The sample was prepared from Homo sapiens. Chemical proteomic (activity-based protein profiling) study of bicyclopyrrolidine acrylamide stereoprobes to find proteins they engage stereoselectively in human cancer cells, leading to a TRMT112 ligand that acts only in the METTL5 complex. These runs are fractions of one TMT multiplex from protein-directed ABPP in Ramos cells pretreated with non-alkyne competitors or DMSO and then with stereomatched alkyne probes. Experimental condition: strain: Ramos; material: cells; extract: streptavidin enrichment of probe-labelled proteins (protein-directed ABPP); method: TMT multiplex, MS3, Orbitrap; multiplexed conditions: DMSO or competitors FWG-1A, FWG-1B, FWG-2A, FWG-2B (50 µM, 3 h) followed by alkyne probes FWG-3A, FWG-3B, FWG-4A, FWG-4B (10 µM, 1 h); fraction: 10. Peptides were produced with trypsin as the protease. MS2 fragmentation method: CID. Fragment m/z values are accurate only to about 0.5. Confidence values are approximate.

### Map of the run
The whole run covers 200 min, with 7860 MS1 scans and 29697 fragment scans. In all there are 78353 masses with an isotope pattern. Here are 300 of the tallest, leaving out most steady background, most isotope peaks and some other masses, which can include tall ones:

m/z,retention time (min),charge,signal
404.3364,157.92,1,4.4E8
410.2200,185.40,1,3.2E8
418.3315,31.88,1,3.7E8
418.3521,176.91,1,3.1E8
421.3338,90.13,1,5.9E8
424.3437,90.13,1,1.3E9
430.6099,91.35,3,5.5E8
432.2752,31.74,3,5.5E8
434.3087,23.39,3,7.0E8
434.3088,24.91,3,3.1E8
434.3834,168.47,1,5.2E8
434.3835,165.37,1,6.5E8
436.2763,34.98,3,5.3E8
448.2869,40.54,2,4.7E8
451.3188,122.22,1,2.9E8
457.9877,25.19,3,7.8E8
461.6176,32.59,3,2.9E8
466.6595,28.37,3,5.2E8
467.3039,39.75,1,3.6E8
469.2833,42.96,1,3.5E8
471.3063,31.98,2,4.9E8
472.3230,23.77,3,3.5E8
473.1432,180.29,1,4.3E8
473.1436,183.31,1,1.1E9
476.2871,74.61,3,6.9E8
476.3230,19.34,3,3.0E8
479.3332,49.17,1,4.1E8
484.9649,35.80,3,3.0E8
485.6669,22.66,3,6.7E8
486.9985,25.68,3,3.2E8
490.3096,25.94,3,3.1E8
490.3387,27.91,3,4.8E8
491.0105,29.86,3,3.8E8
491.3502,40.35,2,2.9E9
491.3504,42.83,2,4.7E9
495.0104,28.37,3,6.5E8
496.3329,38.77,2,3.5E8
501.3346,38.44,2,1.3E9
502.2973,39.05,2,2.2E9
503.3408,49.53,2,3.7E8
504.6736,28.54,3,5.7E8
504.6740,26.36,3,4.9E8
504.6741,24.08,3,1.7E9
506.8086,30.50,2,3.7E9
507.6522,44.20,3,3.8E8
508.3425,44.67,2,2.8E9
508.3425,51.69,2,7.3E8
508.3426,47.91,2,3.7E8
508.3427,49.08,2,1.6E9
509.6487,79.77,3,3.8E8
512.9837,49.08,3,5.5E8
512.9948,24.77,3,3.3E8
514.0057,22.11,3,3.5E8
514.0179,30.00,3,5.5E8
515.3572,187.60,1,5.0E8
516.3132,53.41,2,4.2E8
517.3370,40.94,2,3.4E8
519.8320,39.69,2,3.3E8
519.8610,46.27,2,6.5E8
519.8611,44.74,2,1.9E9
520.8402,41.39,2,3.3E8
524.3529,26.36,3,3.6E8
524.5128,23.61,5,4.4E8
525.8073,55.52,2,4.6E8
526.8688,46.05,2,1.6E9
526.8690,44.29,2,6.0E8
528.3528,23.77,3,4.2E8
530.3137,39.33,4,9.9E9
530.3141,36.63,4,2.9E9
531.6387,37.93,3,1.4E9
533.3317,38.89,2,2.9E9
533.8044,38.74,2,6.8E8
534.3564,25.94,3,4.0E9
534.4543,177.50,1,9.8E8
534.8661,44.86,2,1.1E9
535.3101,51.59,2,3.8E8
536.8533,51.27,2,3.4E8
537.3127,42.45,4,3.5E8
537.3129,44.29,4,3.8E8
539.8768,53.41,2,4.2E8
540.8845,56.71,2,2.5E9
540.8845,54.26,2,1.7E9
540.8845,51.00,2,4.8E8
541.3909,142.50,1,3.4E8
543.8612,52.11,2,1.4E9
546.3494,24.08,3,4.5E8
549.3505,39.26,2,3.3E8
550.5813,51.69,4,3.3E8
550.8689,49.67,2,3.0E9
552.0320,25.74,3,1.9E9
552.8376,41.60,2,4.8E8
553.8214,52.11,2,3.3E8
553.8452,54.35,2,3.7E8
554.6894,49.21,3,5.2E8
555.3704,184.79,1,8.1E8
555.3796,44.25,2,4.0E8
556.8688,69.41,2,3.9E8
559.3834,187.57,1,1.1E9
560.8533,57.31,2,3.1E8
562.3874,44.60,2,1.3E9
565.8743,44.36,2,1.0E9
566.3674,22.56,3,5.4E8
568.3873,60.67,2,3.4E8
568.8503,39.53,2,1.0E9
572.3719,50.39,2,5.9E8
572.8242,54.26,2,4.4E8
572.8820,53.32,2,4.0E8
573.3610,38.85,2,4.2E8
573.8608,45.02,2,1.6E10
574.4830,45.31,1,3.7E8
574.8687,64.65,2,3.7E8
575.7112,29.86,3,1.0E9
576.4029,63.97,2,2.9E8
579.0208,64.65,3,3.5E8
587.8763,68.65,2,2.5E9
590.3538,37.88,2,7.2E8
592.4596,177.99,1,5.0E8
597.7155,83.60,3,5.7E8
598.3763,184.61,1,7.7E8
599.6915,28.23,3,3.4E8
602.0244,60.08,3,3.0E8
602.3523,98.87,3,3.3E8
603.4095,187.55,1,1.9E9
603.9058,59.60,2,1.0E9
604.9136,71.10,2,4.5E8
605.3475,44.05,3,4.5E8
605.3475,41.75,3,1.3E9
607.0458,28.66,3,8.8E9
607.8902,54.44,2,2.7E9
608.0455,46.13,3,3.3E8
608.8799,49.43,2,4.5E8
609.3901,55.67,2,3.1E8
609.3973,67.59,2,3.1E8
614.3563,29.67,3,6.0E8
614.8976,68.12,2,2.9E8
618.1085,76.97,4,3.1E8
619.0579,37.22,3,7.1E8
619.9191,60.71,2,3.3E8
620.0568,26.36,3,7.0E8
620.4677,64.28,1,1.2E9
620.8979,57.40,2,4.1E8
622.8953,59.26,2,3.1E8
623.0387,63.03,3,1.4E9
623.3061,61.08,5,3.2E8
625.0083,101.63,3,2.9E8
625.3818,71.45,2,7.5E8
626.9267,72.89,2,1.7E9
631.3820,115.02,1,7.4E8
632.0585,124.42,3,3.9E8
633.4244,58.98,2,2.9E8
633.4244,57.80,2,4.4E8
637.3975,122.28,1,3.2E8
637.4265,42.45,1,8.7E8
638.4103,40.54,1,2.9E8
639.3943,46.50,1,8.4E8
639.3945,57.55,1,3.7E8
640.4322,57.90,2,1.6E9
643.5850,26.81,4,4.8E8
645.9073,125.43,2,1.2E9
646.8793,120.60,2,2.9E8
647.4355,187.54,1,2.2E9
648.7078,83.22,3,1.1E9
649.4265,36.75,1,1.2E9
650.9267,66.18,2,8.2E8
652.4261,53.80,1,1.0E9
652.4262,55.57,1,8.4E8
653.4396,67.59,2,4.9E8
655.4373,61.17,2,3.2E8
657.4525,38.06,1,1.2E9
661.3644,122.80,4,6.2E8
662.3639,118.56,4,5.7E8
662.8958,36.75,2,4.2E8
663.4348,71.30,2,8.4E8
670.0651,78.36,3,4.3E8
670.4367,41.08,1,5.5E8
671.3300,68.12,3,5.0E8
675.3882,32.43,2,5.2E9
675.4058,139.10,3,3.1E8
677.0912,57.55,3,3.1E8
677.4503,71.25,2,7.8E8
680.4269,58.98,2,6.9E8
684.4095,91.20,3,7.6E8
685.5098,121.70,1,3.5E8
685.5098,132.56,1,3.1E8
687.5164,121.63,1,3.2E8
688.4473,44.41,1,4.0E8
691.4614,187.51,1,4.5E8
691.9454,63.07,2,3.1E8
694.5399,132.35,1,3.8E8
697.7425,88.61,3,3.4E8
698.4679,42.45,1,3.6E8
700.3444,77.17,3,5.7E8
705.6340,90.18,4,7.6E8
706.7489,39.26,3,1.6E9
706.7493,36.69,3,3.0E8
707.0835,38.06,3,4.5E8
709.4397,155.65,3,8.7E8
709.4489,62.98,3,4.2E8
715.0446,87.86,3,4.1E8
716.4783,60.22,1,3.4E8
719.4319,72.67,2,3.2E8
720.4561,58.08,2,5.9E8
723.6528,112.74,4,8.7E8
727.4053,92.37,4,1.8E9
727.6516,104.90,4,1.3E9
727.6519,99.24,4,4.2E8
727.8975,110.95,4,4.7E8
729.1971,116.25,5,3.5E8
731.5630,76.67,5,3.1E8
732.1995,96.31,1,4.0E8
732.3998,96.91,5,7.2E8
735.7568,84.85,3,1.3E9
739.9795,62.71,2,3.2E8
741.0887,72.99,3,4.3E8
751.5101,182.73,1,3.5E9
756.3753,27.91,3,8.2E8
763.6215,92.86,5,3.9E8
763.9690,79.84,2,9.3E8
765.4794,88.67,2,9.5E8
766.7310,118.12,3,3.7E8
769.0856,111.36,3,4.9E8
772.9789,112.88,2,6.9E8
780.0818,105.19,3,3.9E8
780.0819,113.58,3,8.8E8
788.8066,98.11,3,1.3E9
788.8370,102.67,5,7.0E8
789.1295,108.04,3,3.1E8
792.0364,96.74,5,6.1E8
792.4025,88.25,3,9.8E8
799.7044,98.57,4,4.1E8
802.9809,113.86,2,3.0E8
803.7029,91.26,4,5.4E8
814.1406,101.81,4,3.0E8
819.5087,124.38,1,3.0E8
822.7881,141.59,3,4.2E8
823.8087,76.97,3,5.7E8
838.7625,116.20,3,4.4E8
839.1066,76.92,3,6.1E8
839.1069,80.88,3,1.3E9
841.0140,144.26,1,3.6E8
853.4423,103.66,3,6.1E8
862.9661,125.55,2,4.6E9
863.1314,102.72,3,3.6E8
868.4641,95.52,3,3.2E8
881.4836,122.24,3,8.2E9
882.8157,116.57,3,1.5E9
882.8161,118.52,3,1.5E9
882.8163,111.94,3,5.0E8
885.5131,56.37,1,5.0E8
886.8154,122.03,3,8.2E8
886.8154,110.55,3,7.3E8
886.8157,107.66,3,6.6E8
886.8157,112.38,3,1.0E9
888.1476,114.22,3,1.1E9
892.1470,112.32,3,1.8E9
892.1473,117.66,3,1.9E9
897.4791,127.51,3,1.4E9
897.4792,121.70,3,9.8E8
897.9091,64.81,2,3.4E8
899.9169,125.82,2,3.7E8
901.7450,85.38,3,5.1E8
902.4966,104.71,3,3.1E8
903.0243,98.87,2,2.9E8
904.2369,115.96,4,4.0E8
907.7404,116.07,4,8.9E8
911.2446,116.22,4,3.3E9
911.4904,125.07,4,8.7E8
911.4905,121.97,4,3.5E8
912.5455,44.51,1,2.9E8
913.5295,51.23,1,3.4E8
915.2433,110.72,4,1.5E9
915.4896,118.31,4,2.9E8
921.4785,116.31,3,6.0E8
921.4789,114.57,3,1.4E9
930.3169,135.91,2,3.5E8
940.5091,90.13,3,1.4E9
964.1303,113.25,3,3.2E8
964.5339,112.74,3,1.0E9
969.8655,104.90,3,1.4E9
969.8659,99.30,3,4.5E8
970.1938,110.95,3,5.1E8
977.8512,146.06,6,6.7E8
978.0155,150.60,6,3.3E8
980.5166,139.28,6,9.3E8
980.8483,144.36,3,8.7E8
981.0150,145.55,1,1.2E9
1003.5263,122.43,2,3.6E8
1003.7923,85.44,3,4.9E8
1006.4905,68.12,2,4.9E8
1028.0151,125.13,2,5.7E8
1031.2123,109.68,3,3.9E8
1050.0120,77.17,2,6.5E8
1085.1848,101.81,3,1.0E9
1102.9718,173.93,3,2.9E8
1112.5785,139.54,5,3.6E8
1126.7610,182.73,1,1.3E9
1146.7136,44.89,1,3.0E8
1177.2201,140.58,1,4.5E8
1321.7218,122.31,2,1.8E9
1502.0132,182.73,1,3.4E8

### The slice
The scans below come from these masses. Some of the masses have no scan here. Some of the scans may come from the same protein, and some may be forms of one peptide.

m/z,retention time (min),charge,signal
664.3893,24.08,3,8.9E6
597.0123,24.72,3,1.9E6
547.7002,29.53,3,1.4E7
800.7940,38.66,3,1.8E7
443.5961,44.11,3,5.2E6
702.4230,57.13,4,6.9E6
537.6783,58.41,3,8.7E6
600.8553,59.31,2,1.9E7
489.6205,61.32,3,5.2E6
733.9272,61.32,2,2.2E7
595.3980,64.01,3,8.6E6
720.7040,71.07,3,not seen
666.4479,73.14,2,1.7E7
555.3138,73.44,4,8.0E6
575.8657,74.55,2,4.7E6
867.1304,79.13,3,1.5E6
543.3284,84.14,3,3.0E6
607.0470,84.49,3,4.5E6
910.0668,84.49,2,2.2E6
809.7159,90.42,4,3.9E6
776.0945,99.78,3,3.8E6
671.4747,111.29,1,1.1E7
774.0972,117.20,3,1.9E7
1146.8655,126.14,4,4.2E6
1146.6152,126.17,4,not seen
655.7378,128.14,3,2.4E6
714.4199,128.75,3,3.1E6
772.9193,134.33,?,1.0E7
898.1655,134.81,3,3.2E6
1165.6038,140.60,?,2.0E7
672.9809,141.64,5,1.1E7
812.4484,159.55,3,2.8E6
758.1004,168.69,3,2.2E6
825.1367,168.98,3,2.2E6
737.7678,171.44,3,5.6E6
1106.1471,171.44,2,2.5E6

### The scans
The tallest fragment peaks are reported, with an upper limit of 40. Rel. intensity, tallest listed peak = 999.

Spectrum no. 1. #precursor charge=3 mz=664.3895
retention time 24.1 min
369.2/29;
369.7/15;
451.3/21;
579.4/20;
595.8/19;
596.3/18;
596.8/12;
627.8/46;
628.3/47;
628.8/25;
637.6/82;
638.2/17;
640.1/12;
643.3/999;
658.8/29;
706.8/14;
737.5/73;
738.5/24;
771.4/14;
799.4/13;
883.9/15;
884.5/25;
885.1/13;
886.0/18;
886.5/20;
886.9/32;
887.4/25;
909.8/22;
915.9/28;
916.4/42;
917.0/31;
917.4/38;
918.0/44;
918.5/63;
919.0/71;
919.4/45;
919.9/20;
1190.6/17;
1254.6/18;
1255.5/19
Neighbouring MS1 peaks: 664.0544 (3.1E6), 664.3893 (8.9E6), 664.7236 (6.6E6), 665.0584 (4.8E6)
Possible identities:
- (tmtpro)-K(tmtpro)PPM(ox)NGYQK(tmtpro) (90%)
Protein: Nucleolar transcription factor 1 (UBTF, P17480) (or a close relative)
Labelled peaks:
ion	m/z
b1(2+)	369.2
y1	451.3
y8(2+)	627.8
b1	737.5
b1 isotope	738.5
y4	799.4

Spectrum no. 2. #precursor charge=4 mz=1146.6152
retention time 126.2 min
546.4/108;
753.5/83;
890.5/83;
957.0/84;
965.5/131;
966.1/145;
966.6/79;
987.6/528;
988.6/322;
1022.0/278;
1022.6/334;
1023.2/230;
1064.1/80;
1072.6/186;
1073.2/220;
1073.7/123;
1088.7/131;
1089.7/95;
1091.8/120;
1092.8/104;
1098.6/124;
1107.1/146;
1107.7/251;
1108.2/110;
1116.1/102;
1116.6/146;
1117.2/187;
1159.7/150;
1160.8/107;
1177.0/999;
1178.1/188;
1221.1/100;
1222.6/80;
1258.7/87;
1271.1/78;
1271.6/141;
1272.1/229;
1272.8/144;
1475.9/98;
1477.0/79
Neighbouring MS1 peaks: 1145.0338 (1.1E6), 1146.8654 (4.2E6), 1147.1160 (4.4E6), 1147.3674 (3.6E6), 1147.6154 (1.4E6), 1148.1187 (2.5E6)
Possible identities:
- (tmtpro)-IQLK(tmtpro)PEQFSSYLTSPDVGFSSYELVATPHNTSK(tmtpro) (90%)
Protein: 7SK snRNA methylphosphate capping enzyme (MEPCE, Q7L2J0)
Labelled peaks:
ion	m/z
b2 or b4(2+)	546.4
y4	753.5
y5	890.5
b11(2+)	965.5
y6	987.6
y6 isotope	988.6
b12(2+)	1022.6
b13(2+)	1072.6
y7	1088.7
y7 isotope	1089.7
b4	1091.8
b4 isotope	1092.8
b14(2+)	1116.1
y8	1159.7
y8 isotope	1160.8
y19(2+)	1177.0
b16(2+)	1222.6
y9	1258.7
y21(2+)	1271.1

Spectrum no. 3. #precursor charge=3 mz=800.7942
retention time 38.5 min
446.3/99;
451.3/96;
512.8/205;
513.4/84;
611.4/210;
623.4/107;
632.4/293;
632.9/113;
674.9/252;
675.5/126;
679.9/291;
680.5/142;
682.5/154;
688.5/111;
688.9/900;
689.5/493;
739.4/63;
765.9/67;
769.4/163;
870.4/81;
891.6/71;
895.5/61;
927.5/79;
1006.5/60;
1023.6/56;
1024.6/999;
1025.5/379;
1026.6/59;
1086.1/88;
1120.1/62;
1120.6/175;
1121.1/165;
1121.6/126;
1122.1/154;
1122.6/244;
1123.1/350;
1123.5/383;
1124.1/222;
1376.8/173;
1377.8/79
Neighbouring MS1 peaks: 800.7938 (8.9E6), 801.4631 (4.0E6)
Possible identities:
- (tmtpro)-GPK(tmtpro)PTSSLPGTSAC(cam)K(tmtpro) (99%)
Protein: Kinesin-like protein KIF18B (KIF18B, Q86Y91)
Labelled peaks:
ion	m/z
b3(2+)	446.3
y1	451.3
y7(2+)	512.8
y2	611.4
b7-18(2+)	623.4
b7(2+)	632.4
b8-18(2+)	679.9
y3	682.5
b8(2+)	688.9
b10(2+)	765.9
y4	769.4
y5	870.4
b3	891.6
b13(2+)	895.5
y6	927.5
y7-18	1006.5
y7	1024.6
y7 isotope	1025.5
y8-17	1120.6
b8	1376.8
b8 isotope	1377.8

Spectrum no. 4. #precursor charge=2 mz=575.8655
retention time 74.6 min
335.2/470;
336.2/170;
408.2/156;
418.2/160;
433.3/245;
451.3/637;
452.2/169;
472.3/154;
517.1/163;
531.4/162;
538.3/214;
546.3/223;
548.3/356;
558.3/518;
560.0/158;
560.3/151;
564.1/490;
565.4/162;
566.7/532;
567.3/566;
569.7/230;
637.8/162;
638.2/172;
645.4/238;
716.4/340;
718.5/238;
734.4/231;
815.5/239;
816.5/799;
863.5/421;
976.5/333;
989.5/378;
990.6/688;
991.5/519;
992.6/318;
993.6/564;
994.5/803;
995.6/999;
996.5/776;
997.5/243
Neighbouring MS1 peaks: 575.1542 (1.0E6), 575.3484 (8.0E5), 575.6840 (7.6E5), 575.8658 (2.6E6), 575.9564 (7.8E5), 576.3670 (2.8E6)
Possible identities:
- (tmtpro)-QLVAFIR (99%)
Protein: DnaJ homolog subfamily C member 21 (DNAJC21, Q5F1R6)
Labelled peaks:
ion	m/z
y3-17	418.2
b1	433.3
b2	546.3
prec-18(2+)	566.7
b3	645.4
b4	716.4
y6	718.5
b5	863.5
b6	976.5

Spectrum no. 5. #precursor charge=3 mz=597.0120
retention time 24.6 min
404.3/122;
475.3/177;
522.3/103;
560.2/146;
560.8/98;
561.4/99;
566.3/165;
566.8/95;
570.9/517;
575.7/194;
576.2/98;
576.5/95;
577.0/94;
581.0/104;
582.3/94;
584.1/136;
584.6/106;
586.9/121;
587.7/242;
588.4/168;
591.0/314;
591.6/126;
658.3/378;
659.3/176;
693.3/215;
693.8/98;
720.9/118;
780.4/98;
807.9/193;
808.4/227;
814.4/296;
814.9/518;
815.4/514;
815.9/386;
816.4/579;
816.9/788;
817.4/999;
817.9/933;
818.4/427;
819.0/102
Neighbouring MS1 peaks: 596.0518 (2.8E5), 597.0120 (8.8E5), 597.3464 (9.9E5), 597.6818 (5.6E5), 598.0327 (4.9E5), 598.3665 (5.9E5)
Possible identities:
- (tmtpro)-VAPSSAASRPVLSSR (99%)
Protein: AP-4 complex subunit mu-1 (AP4M1, O00189)
Labelled peaks:
ion	m/z
b1	404.3
b2	475.3
y10(2+)	522.3
b9(2+) or y11(2+)	566.3
prec-18(3+)	591.0
y6	658.3
y14(2+)	693.3
b12(2+)	720.9
b14(2+)	807.9
y7	814.4
b6	817.4

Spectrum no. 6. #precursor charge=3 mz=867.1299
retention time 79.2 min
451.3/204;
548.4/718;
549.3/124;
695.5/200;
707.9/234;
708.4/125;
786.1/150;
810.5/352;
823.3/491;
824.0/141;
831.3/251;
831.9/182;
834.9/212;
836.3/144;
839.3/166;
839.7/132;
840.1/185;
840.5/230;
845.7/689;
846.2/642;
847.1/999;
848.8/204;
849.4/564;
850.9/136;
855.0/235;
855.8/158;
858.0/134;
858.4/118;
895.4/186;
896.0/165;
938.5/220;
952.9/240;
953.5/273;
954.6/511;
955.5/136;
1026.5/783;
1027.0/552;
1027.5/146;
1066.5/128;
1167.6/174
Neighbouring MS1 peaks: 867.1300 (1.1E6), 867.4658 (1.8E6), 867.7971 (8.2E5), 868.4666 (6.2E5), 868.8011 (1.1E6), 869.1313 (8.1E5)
Possible identities:
- (tmtpro)-HLALSQPFSFTQQDM(ox)PK(tmtpro) (99%)
Protein: Sentrin-specific protease 3 (SENP3, Q9H4L4)
Labelled peaks:
ion	m/z
y1	451.3
y2	548.4
y2 isotope	549.3
y3	695.5
b10-18(2+)	707.9
y4	810.5
y11(2+)	823.3
b12(2+)	831.3
b13(2+)	895.4
y5	938.5
b14(2+)	952.9
b6	954.6
b6 isotope	955.5
b15(2+)	1026.5
y6	1066.5
y7	1167.6

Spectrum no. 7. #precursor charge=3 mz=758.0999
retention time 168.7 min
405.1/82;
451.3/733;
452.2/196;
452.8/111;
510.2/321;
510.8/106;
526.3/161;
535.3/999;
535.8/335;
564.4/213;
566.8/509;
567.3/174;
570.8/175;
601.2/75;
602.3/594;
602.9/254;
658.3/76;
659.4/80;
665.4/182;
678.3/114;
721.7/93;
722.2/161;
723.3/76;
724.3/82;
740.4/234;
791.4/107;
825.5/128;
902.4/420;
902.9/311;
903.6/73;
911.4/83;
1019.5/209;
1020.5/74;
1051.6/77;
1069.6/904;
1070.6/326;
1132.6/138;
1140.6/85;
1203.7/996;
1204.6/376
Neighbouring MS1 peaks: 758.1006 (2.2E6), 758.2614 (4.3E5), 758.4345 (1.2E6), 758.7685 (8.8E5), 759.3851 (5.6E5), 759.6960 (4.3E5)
Possible identities:
- (tmtpro)-FPEILDLAPFC(cam)TLK(tmtpro) (99%)
Protein: Ubiquitin carboxyl-terminal hydrolase 16 (USP16, Q9Y5T5)
Labelled peaks:
ion	m/z
y1	451.3
b5(2+)	452.8
b6(2+)	510.2
y6(2+)	535.3
y2	564.4
b7(2+)	566.8
y7(2+)	570.8
b8(2+)	602.3
y3	665.4
b3	678.3
b10(2+)	724.3
b4	791.4
y4	825.5
b13(2+) or y13(2+)	911.4
b6	1019.5
b6 isotope	1020.5
y6-18	1051.6
y6	1069.6
y6 isotope	1070.6
b7	1132.6
y7	1140.6
b8	1203.7
b8 isotope	1204.6

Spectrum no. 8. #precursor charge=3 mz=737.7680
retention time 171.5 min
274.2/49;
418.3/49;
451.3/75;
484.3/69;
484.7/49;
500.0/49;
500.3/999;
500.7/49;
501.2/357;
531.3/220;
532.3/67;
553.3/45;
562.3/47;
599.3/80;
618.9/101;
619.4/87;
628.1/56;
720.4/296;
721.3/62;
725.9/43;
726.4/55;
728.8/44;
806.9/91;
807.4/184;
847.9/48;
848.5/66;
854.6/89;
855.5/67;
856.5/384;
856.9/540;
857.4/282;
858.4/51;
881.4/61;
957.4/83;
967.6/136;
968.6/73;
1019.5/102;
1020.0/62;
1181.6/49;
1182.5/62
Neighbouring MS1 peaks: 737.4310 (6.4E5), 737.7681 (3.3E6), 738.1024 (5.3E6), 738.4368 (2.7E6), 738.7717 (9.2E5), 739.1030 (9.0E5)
Possible identities:
- (tmtpro)-LIPLLLSSLNDEVPEVR (99%)
Protein: Dynein axonemal assembly factor 5 (DNAAF5, Q86Y56)
Labelled peaks:
ion	m/z
y2	274.2
b1	418.3
y4	500.3
b2	531.3
b2 isotope	532.3
b8-18(2+)	562.3
y5	599.3
b9-18(2+)	618.9
b9(2+)	628.1
b12(2+)	807.4
b5	854.6
b13(2+)	856.9
y8	957.4
b6	967.6
b6 isotope	968.6
b16(2+)	1019.5

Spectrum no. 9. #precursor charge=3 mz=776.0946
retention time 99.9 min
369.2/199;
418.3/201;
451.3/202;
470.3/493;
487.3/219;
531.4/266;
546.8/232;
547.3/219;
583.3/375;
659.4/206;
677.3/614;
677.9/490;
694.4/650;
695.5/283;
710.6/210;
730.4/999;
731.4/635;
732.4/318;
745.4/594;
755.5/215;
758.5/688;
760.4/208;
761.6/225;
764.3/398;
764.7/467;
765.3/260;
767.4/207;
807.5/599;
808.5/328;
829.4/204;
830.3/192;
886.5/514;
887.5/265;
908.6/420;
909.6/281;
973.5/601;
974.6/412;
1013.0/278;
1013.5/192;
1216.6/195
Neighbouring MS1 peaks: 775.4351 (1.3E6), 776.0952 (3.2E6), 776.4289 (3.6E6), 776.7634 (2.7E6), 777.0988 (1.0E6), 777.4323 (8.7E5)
Possible identities:
- (tmtpro)-LLYLTTTNESGVFITGHR (99%)
Protein: RPA-related protein RADX (RADX, Q6NSI4)
Labelled peaks:
ion	m/z
y3	369.2
b1	418.3
y4	470.3
y9(2+)	487.3
b2	531.4
y5	583.3
y12(2+)	659.4
b9(2+)	677.3
b3	694.4
b3 isotope	695.5
y6	730.4
y14(2+)	760.4
b4	807.5
b4 isotope	808.5
y7	829.4
y8	886.5
y8 isotope	887.5
b5	908.6
b5 isotope	909.6
y9	973.5
y9 isotope	974.6
y11	1216.6

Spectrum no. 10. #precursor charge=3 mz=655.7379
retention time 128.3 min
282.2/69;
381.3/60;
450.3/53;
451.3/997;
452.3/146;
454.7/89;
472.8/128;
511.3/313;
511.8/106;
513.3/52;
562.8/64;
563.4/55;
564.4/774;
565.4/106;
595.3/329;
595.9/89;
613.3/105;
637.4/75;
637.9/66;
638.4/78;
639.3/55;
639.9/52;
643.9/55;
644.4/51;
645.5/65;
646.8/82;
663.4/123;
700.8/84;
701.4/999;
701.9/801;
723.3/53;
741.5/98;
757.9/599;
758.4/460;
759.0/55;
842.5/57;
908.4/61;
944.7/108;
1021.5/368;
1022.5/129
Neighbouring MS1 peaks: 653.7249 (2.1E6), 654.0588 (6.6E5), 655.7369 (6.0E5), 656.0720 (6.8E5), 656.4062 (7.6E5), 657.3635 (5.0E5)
Possible identities:
- (tmtpro)-AFEAANLPALVLK(tmtpro) (99%)
Protein: Serine/threonine-protein kinase Nek8 (NEK8, Q86SG6)
Labelled peaks:
ion	m/z
y1	451.3
y1 isotope	452.3
b6(2+)	454.7
y6(2+)	472.8
b7(2+)	511.3
y2	564.4
y2 isotope	565.4
b9(2+)	595.3
y3-18	645.5
y3	663.4
b11(2+)	701.4
b4	723.3
b12(2+)	757.9
b6	908.4
y6	944.7
b7	1021.5
b7 isotope	1022.5

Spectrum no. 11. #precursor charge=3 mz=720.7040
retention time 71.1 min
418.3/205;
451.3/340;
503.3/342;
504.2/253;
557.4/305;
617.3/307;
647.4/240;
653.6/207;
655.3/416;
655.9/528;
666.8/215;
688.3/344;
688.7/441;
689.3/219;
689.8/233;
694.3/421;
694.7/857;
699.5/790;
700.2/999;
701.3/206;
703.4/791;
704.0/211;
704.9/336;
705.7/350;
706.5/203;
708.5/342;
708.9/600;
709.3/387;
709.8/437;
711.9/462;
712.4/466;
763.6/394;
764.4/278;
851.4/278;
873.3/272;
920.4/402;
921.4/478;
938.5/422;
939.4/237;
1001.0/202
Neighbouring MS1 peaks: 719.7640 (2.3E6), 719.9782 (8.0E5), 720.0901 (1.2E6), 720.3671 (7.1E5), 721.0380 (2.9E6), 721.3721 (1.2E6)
Possible identities:
- (tmtpro)-LTQSWSSQSSFNSLQR (99%)
Protein: Protein C-ets-1 (ETS1, P14921)
Labelled peaks:
ion	m/z
b1	418.3
y4	503.3
y5	617.3
b3	647.4
b9(2+)	655.3
y7	851.4
b13(2+)	873.3
b5	920.4
y8	938.5
y8 isotope	939.4

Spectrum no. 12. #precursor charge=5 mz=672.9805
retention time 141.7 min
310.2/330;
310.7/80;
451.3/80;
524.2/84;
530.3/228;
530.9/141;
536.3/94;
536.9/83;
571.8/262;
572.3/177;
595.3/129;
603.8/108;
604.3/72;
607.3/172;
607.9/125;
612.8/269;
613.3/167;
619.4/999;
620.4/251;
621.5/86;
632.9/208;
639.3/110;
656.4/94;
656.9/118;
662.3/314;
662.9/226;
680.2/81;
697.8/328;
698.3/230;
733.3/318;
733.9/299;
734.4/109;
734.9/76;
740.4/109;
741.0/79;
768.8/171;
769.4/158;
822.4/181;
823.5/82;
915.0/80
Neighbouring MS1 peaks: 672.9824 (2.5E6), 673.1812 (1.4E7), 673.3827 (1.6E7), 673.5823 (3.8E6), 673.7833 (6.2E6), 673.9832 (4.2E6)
Possible identities:
- (tmtpro)-AFLADPSAFVAAAPVAAATTAAPAAAAAPAK(tmtpro) (60%)
Protein: Large ribosomal subunit protein uL10 (RPLP0, P05388), if the peptide is right
Labelled peaks:
ion	m/z
y3(2+)	310.2
y1	451.3
y9(2+)	536.3
y10(2+)	571.8
y3	619.4
y3 isotope	620.4
b10(2+)	662.3
b11(2+)	697.8
b12(2+)	733.3
b5	822.4
b5 isotope	823.5

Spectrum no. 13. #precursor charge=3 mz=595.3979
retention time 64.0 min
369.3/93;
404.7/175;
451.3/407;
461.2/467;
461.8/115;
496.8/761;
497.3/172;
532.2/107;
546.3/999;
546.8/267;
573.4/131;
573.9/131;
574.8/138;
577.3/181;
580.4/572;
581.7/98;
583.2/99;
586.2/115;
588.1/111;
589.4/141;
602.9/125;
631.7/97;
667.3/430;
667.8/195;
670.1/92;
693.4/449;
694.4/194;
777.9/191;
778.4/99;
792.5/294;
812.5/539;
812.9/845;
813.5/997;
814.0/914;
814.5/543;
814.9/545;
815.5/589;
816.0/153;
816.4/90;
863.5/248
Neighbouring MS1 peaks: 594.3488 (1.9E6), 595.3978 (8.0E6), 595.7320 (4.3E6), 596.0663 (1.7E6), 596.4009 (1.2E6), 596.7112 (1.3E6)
Possible identities:
- (tmtpro)-K(tmtpro)ALAVLEK(tmtpro) (99%)
Protein: Rho GTPase-activating protein 17 (ARHGAP17, Q68EM7)
Labelled peaks:
ion	m/z
b1(2+)	369.3
b2(2+)	404.7
y1	451.3
b3(2+)	461.2
b4(2+)	496.8
b5(2+)	546.3
y2	580.4
prec-18(3+)	589.4
b6(2+)	602.9
b7(2+)	667.3
y3	693.4
y3 isotope	694.4
y4	792.5
y5	863.5

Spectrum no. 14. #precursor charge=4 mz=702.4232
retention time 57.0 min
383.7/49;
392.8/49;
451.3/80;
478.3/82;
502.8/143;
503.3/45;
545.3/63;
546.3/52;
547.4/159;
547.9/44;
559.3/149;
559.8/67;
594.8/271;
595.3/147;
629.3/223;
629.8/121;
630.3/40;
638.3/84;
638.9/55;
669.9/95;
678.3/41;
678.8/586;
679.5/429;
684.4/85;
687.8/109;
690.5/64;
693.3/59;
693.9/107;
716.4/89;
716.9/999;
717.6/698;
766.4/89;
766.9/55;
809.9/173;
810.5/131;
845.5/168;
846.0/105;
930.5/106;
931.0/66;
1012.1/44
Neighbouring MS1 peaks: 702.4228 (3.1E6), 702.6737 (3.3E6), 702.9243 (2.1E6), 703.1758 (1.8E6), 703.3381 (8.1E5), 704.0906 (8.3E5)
Possible identities:
- (tmtpro)-AAVHTYGIASVPNQPLK(tmtpro)K(tmtpro) (99%)
Protein: Probable ATP-dependent RNA helicase DDX20 (DDX20, Q9UHI6)
Labelled peaks:
ion	m/z
b5(2+)	392.8
y1	451.3
b7(2+)	502.8
y4(2+)	547.4
b8(2+)	559.3
b9(2+)	594.8
b10-18(2+)	629.3
b10(2+)	638.3
b11-18(2+)	678.8
b11(2+)	687.8
y7(2+)	716.9
b5-18 or y8(2+)	766.4
y9(2+)	809.9
y10(2+)	845.5
y12(2+)	930.5
y13(2+)	1012.1

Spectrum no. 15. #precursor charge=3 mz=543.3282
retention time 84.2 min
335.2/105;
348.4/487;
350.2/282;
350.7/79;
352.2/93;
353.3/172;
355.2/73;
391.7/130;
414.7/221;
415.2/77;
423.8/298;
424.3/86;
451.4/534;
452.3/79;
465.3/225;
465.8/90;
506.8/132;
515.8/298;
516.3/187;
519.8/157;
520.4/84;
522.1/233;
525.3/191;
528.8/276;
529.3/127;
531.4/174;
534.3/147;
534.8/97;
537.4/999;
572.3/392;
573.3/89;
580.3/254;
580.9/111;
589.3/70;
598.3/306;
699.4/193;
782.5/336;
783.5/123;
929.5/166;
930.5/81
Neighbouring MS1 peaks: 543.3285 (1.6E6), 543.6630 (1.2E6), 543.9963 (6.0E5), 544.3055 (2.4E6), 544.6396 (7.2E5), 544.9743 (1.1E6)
Possible identities:
- (tmtpro)-APVPLFTM(ox)K(tmtpro) (99%)
Protein: Kinesin-like protein KIF18B (KIF18B, Q86Y91)
Labelled peaks:
ion	m/z
b4(2+)	335.2
a1	348.4
y3(2+)	350.2
b5(2+)	391.7
y4(2+)	423.8
y1	451.4
y1 isotope	452.3
b6(2+)	465.3
b7-18(2+)	506.8
b7(2+)	515.8
y6(2+)	528.8
prec-18(3+)	537.4
b3	572.3
b3 isotope	573.3
b8-18(2+) or y2-18	580.3
b8(2+)	589.3
y2	598.3
y3	699.4
b5	782.5
b5 isotope	783.5
b6	929.5
b6 isotope	930.5

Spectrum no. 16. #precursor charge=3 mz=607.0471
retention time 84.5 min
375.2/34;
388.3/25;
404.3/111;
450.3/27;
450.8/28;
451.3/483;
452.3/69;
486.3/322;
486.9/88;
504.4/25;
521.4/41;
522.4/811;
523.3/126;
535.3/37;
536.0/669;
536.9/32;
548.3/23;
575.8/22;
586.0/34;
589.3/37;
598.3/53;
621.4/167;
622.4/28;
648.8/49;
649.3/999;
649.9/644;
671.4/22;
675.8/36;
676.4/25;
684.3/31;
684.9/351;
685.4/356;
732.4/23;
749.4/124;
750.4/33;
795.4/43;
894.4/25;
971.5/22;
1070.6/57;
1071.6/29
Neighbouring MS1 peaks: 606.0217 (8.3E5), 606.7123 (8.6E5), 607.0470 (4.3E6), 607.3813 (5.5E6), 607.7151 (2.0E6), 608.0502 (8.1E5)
Possible identities:
- (tmtpro)-VPGLTQAVQVAK(tmtpro) (99%)
Protein: Kinesin-like protein KIF18B (KIF18B, Q86Y91)
Labelled peaks:
ion	m/z
y4(2+)	375.2
b1	404.3
b6(2+)	450.8
y1	451.3
y1 isotope	452.3
b7(2+)	486.3
y2-18	504.4
y2	522.4
y2 isotope	523.3
b8(2+)	536.0
y3	621.4
b10(2+)	649.3
b4	671.4
b11(2+)	684.9
y4	749.4
y4 isotope	750.4
b7	971.5
b8	1070.6
b8 isotope	1071.6

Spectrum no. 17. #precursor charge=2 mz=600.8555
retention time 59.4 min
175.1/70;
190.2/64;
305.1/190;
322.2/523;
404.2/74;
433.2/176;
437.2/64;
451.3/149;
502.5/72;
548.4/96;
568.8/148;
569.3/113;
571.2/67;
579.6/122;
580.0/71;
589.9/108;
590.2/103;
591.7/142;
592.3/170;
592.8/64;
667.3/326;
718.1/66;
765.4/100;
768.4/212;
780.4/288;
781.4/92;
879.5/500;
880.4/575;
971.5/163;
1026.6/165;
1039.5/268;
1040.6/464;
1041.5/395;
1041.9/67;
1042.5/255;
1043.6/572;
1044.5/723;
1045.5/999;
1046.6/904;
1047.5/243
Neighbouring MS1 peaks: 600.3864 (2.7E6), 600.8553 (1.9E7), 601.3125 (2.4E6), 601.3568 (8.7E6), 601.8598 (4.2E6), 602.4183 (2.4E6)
Possible identities:
- (tmtpro)-QYAIVFR (98%)
Protein: Nuclear factor NF-kappa-B p100 subunit (NFKB2, Q00653)
Labelled peaks:
ion	m/z
y1	175.1
y2-17	305.1
y2	322.2
y3-17	404.2
b1	433.2
prec-18(2+)	591.7
b3	667.3
y6	768.4
b4	780.4
b4 isotope	781.4
b5	879.5
b6	1026.6

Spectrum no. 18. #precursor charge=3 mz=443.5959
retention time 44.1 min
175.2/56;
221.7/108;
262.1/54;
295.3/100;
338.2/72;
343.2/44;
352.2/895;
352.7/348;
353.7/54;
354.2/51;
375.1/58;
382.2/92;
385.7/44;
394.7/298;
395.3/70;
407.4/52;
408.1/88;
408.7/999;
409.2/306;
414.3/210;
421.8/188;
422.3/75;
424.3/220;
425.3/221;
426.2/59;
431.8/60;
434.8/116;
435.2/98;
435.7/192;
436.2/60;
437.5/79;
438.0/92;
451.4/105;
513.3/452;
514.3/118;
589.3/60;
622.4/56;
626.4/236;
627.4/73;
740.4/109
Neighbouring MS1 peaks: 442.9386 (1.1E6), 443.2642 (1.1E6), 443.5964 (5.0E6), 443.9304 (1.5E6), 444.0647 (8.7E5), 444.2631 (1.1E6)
Possible identities:
- (tmtpro)-HFNLAPLGR (99%)
Protein: TERF1-interacting nuclear factor 2 (TINF2, Q9BSI4)
Labelled peaks:
ion	m/z
y1	175.2
y4(2+) or b1(2+)	221.7
b2(2+)	295.3
b3(2+)	352.2
b4(2+)	408.7
a1	414.3
b5-18(2+) or y8-18(2+)	435.2
prec-18(3+)	438.0
y5	513.3
y5 isotope	514.3
b2	589.3
y6	626.4
y6 isotope	627.4
y7	740.4

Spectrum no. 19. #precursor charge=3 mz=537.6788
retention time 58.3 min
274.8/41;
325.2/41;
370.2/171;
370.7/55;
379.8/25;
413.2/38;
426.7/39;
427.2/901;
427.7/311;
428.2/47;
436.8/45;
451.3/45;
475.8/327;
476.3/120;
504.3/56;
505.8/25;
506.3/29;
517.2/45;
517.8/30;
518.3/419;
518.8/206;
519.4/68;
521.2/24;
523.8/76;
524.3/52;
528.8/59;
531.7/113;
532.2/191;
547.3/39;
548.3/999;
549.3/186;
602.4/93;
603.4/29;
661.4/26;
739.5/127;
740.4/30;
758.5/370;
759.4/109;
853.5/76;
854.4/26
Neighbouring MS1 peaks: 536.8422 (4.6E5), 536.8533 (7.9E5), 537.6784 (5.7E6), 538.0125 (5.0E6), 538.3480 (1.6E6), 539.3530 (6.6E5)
Possible identities:
- (tmtpro)-LALHNPLPK(tmtpro) (99%)
Protein: TERF1-interacting nuclear factor 2 (TINF2, Q9BSI4)
Labelled peaks:
ion	m/z
y2(2+)	274.8
b4(2+)	370.2
y4(2+)	379.8
b5(2+)	427.2
y5(2+)	436.8
y1	451.3
b6(2+)	475.8
prec-18(3+)	531.7
b7(2+)	532.2
y2	548.3
y2 isotope	549.3
b3	602.4
b3 isotope	603.4
y3	661.4
b4	739.5
b4 isotope	740.4
y4	758.5
y4 isotope	759.4
b5	853.5
b5 isotope	854.4

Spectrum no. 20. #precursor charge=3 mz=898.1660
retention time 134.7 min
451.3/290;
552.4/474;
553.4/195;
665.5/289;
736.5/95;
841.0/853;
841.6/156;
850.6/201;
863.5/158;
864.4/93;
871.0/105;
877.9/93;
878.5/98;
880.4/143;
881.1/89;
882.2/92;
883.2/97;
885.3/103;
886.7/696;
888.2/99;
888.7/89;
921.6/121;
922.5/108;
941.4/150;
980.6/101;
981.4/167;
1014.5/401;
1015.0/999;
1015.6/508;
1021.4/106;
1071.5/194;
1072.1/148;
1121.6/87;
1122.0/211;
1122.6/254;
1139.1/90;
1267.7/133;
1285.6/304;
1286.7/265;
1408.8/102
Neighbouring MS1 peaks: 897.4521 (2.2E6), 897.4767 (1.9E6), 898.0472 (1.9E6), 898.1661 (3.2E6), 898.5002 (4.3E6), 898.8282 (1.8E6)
Possible identities:
- (tmtpro)-QM(ox)LAVSATYPEFLANALTK(tmtpro) (99%)
Protein: Probable ATP-dependent RNA helicase DDX20 (DDX20, Q9UHI6)
Labelled peaks:
ion	m/z
y1	451.3
y2	552.4
y2 isotope	553.4
y3	665.5
y4	736.5
y5	850.6
b5	863.5
b5 isotope	864.4
b13(2+)	886.7
y6	921.6
b16(2+)	1015.0
b17(2+)	1071.5
b18(2+) or y18-18(2+)	1121.6
b8	1122.6
b9-18	1267.7
b9	1285.6
b9 isotope	1286.7

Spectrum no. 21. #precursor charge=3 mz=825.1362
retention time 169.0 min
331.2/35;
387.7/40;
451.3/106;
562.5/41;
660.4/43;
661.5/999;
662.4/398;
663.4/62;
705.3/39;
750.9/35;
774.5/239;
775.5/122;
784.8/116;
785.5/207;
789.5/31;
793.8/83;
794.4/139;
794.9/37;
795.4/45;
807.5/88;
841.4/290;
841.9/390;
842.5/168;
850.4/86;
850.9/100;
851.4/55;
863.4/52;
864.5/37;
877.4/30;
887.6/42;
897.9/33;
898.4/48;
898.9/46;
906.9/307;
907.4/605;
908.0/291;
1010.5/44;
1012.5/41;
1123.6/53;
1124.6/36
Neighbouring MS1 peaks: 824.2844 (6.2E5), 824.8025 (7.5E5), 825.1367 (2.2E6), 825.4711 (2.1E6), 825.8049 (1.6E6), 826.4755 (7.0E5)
Possible identities:
- (tmtpro)-QEGPFFLDFNSIIPIK(tmtpro) (99%)
Protein: Calpain-7 (CAPN7, Q9Y6W3)
Labelled peaks:
ion	m/z
y3(2+)	331.2
y4(2+)	387.7
y1	451.3
y3	661.5
y3 isotope	662.4
y4	774.5
y4 isotope	775.5
b11-18(2+)	784.8
b11(2+)	793.8
b12-18(2+)	841.9
b12(2+)	850.9
b5	863.4
b5 isotope	864.5
y5	887.6
b13(2+)	907.4
b6	1010.5
b7	1123.6
b7 isotope	1124.6

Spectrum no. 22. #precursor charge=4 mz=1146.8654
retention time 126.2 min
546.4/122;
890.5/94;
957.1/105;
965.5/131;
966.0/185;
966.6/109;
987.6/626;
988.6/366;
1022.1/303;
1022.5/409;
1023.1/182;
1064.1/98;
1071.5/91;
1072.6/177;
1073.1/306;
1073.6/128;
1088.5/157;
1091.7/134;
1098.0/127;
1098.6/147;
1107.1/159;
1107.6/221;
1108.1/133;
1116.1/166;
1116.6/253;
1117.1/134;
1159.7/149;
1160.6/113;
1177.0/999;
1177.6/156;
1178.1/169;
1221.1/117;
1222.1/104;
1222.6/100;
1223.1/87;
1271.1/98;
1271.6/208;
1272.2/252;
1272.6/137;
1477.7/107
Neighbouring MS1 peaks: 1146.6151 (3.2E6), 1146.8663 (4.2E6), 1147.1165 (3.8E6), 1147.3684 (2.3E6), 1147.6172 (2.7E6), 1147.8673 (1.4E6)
Possible identities:
- (tmtpro)-IQLK(tmtpro)PEQFSSYLTSPDVGFSSYELVATPHNTSK(tmtpro) picked at isotope +1 (90%)
Protein: 7SK snRNA methylphosphate capping enzyme (MEPCE, Q7L2J0)
Labelled peaks:
ion	m/z
b2	546.4
y5	890.5
b11(2+)	965.5
y6	987.6
y6 isotope	988.6
b12(2+)	1022.5
y7-17 or y17(2+)	1071.5
b13(2+)	1073.1
y7	1088.5
b4	1091.7
b14(2+)	1116.1
y8	1159.7
y8 isotope	1160.6
y19(2+)	1177.0
y20(2+)	1221.1
b16(2+)	1222.6
y21(2+)	1271.1

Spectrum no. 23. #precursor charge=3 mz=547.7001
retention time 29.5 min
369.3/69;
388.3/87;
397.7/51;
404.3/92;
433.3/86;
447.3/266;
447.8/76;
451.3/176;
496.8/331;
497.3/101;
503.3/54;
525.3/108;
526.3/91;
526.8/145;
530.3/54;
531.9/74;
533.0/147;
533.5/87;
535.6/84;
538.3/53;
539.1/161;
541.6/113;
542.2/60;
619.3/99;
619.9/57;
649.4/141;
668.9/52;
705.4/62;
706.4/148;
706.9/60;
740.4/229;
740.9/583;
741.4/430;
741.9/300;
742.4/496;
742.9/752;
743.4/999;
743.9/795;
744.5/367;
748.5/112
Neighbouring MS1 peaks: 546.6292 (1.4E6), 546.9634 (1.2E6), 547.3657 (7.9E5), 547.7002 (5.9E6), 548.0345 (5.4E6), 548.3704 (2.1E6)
Possible identities:
- (tmtpro)-K(tmtpro)GVVTPK(tmtpro) (90%)
Protein: Ubiquitin carboxyl-terminal hydrolase 16 (USP16, Q9Y5T5)
Labelled peaks:
ion	m/z
b1(2+)	369.3
b2(2+)	397.7
y1-18	433.3
b3(2+)	447.3
y1	451.3
b4(2+)	496.8
y2-18	530.3
y3	649.4
y4	748.5

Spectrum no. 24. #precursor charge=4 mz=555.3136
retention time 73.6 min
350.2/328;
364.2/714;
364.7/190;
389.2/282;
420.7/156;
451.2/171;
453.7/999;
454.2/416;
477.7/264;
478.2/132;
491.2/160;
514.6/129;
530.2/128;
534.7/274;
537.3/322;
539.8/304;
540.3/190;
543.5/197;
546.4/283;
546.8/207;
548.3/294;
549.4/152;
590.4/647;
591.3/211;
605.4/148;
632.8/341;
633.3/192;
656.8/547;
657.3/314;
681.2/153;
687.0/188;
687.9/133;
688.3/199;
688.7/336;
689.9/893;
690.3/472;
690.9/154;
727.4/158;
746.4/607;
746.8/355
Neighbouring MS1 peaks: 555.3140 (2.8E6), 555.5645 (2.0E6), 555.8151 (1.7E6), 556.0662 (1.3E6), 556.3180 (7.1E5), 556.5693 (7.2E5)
Possible identities:
- (tmtpro)-WVHLNWGDEGLK(tmtpro)R (99%)
Protein: 7SK snRNA methylphosphate capping enzyme (MEPCE, Q7L2J0)
Labelled peaks:
ion	m/z
b3(2+)	364.2
b1	491.2
y7(2+)	539.8
b2	590.4
b2 isotope	591.3
y8(2+)	632.8
b8(2+)	656.8
y9(2+)	689.9
b3	727.4
y10(2+)	746.4

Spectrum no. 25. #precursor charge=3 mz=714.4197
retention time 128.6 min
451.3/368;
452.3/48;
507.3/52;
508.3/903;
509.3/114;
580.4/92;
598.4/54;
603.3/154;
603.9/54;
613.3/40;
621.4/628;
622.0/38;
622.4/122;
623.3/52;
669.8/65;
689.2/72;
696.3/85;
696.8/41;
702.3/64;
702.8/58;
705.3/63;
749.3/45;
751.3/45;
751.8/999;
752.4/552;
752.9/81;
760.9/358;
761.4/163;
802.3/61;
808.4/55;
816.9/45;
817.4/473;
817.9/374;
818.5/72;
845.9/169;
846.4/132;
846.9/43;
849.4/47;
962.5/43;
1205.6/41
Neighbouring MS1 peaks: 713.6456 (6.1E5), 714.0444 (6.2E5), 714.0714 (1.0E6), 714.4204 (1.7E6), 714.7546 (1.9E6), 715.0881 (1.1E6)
Possible identities:
- (tmtpro)-LGQM(ox)VLSGVDTVLGK(tmtpro) (99%)
Protein: Perilipin-3 (PLIN3, O60664)
Labelled peaks:
ion	m/z
y1	451.3
y1 isotope	452.3
y2	508.3
y2 isotope	509.3
b3 or b9(2+)	603.3
y3	621.4
y11(2+)	696.3
b12-18(2+)	751.8
b12(2+)	760.9
b13-18(2+)	808.4
b13(2+)	817.4
b14(2+)	845.9
b5	849.4
b6	962.5
b9	1205.6

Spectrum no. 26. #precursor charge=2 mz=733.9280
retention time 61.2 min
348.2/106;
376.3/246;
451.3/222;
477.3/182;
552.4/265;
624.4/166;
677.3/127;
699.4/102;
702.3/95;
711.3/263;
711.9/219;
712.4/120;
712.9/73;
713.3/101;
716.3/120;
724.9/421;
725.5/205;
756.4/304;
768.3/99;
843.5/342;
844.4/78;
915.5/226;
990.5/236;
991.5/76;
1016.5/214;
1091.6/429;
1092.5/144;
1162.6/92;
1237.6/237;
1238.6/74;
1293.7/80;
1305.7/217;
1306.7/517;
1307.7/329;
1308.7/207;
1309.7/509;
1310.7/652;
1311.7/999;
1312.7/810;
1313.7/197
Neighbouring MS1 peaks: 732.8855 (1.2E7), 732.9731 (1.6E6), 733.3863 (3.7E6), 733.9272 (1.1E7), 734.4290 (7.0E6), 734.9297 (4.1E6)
Possible identities:
- (tmtpro)-ATFSGFTK(tmtpro) (99%)
Protein: Protein C-ets-1 (ETS1, P14921)
Labelled peaks:
ion	m/z
a1	348.2
b1	376.3
y1	451.3
b2	477.3
y2	552.4
b3	624.4
y3	699.4
b4	711.3
prec-18(2+)	724.9
y4	756.4
b5	768.3
y5	843.5
y5 isotope	844.4
b6	915.5
y6	990.5
y6 isotope	991.5
b7	1016.5
y7	1091.6
y7 isotope	1092.5

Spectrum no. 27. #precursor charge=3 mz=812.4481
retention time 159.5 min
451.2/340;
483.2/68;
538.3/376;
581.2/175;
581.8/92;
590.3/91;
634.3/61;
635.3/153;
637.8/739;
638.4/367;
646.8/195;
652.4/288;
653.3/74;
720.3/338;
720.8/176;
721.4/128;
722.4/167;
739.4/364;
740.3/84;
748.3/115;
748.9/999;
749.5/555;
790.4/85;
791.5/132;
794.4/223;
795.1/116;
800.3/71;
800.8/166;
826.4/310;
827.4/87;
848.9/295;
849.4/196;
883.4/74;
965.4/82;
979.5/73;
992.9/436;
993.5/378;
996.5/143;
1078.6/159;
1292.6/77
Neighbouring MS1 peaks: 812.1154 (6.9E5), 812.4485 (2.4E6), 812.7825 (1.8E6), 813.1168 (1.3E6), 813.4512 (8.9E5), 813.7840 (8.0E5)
Possible identities:
- (tmtpro)-EAMTDIITLFGLSSNSK(tmtpro) (99%)
Protein: Carnitine O-palmitoyltransferase 1, liver isoform (CPT1A, P50416)
Labelled peaks:
ion	m/z
y1	451.2
b6(2+)	483.2
y2	538.3
b8-18(2+)	581.2
b8(2+)	590.3
y3-18	634.3
y3-17	635.3
b9-18(2+)	637.8
b9(2+)	646.8
y3	652.4
y3 isotope	653.3
b10(2+)	720.3
y4-17	722.4
y4	739.4
y4 isotope	740.3
b11(2+)	748.9
y5	826.4
y5 isotope	827.4
b13(2+)	848.9
b14-18(2+)	883.4
b6	965.4
y7-17	979.5
b16(2+)	992.9
y7	996.5
b7	1078.6
b9	1292.6

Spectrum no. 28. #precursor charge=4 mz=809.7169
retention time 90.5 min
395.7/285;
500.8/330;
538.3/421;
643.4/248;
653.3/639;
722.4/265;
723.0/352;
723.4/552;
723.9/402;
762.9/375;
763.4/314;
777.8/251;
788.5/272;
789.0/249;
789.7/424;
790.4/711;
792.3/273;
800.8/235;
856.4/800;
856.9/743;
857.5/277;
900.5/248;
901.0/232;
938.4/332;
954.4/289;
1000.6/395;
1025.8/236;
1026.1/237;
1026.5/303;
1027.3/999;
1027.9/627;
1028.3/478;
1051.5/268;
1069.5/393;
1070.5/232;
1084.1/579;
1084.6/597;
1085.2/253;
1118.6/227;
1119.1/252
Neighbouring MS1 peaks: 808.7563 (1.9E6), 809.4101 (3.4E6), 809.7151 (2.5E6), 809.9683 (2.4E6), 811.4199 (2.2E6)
Possible identities:
- (tmtpro)-ASDGSFSLPLK(tmtpro)PVISQPIHDSK(tmtpro) (90%)
Protein: Nuclear factor NF-kappa-B p100 subunit (NFKB2, Q00653)
Labelled peaks:
ion	m/z
y4(2+)	395.7
y6(2+)	500.8
y2	538.3
y3	653.3
b5	722.4
y14(3+)	723.4
y11(2+)	762.9
y4	790.4
b11(2+)	856.4
b20(3+)	900.5
b7-18	938.4
b13(2+) or y21(3+)	954.4
y6	1000.6
b8-18	1051.5
b8	1069.5
b8 isotope	1070.5
y14(2+)	1084.6
b16(2+)	1119.1

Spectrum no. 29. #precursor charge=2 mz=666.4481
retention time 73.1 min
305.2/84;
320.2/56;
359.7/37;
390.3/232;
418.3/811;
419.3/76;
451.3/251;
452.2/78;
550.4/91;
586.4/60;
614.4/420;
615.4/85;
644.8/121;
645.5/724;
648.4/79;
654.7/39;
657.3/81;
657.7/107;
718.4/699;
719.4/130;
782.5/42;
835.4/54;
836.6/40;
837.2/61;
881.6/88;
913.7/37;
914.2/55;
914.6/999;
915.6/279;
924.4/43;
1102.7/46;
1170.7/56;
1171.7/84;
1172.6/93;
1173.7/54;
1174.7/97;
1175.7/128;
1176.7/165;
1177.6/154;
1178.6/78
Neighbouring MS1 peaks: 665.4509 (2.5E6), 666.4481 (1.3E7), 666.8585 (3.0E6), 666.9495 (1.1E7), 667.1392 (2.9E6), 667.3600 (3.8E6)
Possible identities:
- (tmtpro)-LPVPAVK(tmtpro) (50%)
Protein: Carnitine O-palmitoyltransferase 1, liver isoform (CPT1A, P50416), if the peptide is right
Labelled peaks:
ion	m/z
y4(2+)	359.7
a1	390.3
b1	418.3
b1 isotope	419.3
y1	451.3
y1 isotope	452.2
y2	550.4
a3	586.4
b3	614.4
b3 isotope	615.4
prec-18(2+)	657.7
y4	718.4
y4 isotope	719.4
b5	782.5
b6	881.6
y6	914.6
y6 isotope	915.6

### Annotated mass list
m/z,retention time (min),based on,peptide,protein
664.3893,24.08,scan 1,(tmtpro)-K(tmtpro)PPM(ox)NGYQK(tmtpro),UBTF (or a close relative)
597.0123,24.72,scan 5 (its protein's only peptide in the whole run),(tmtpro)-VAPSSAASRPVLSSR,AP4M1 (rests on one peptide)
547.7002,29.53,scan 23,(tmtpro)-K(tmtpro)GVVTPK(tmtpro),USP16
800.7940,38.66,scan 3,(tmtpro)-GPK(tmtpro)PTSSLPGTSAC(cam)K(tmtpro),KIF18B
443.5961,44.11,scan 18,(tmtpro)-HFNLAPLGR,TINF2
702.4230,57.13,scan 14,(tmtpro)-AAVHTYGIASVPNQPLK(tmtpro)K(tmtpro),DDX20
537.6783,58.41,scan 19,(tmtpro)-LALHNPLPK(tmtpro),TINF2
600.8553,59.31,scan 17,(tmtpro)-QYAIVFR,NFKB2
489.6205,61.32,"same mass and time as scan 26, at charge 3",(tmtpro)-ATFSGFTK(tmtpro),ETS1
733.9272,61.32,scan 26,(tmtpro)-ATFSGFTK(tmtpro),ETS1
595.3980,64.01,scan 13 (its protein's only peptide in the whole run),(tmtpro)-K(tmtpro)ALAVLEK(tmtpro),ARHGAP17 (rests on one peptide)
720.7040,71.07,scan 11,(tmtpro)-LTQSWSSQSSFNSLQR,ETS1
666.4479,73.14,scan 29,(tmtpro)-LPVPAVK(tmtpro) (uncertain),"CPT1A, if the peptide is right"
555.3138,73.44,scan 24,(tmtpro)-WVHLNWGDEGLK(tmtpro)R,MEPCE
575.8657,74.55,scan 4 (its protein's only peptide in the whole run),(tmtpro)-QLVAFIR,DNAJC21 (rests on one peptide)
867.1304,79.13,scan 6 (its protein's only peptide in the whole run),(tmtpro)-HLALSQPFSFTQQDM(ox)PK(tmtpro),SENP3 (rests on one peptide)
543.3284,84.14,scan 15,(tmtpro)-APVPLFTM(ox)K(tmtpro),KIF18B
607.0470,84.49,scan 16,(tmtpro)-VPGLTQAVQVAK(tmtpro),KIF18B
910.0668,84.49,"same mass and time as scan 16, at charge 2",(tmtpro)-VPGLTQAVQVAK(tmtpro),KIF18B
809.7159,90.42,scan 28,(tmtpro)-ASDGSFSLPLK(tmtpro)PVISQPIHDSK(tmtpro),NFKB2
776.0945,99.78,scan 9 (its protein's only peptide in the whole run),(tmtpro)-LLYLTTTNESGVFITGHR,RADX (rests on one peptide)
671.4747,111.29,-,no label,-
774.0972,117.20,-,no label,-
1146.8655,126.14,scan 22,(tmtpro)-IQLK(tmtpro)PEQFSSYLTSPDVGFSSYELVATPHNTSK(tmtpro) picked at isotope +1,MEPCE
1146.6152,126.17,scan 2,(tmtpro)-IQLK(tmtpro)PEQFSSYLTSPDVGFSSYELVATPHNTSK(tmtpro),MEPCE
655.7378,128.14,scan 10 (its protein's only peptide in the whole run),(tmtpro)-AFEAANLPALVLK(tmtpro),NEK8 (rests on one peptide)
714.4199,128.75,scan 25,(tmtpro)-LGQM(ox)VLSGVDTVLGK(tmtpro),PLIN3
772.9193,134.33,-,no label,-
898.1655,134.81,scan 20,(tmtpro)-QM(ox)LAVSATYPEFLANALTK(tmtpro),DDX20
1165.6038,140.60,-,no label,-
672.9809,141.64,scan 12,(tmtpro)-AFLADPSAFVAAAPVAAATTAAPAAAAAPAK(tmtpro) (uncertain),"RPLP0, if the peptide is right"
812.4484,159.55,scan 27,(tmtpro)-EAMTDIITLFGLSSNSK(tmtpro),CPT1A
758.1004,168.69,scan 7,(tmtpro)-FPEILDLAPFC(cam)TLK(tmtpro),USP16
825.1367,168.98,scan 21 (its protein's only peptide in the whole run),(tmtpro)-QEGPFFLDFNSIIPIK(tmtpro),CAPN7 (rests on one peptide)
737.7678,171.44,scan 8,(tmtpro)-LIPLLLSSLNDEVPEVR,DNAAF5
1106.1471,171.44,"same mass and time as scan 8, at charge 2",(tmtpro)-LIPLLLSSLNDEVPEVR,DNAAF5

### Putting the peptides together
- Scans 2, 22 and 24: 2 peptides of 7SK snRNA methylphosphate capping enzyme (MEPCE, Q7L2J0). These scans cover residues 586-598 and 640-672 of its 689 residues.
- Scans 3, 15 and 16: 3 peptides of Kinesin-like protein KIF18B (KIF18B, Q86Y91). These scans cover residues 238-249 and 760-783 of its 852 residues.
- Scans 7 and 23: 2 peptides of Ubiquitin carboxyl-terminal hydrolase 16 (USP16, Q9Y5T5). These scans cover residues 273-279 and 716-729 of its 823 residues.
- Scans 11 and 26: 2 peptides of Protein C-ets-1 (ETS1, P14921). These scans cover residues 51-58 and 264-279 of its 441 residues.
- Scans 14 and 20: 2 peptides of Probable ATP-dependent RNA helicase DDX20 (DDX20, Q9UHI6). These scans cover residues 238-256 and 457-474 of its 824 residues.
- Scans 17 and 28: 2 peptides of Nuclear factor NF-kappa-B p100 subunit (NFKB2, Q00653). These scans cover residues 200-221 and 284-290 of its 900 residues.
- Scans 18 and 19: 2 peptides of TERF1-interacting nuclear factor 2 (TINF2, Q9BSI4). These scans cover residues 225-233 and 257-265 of its 451 residues.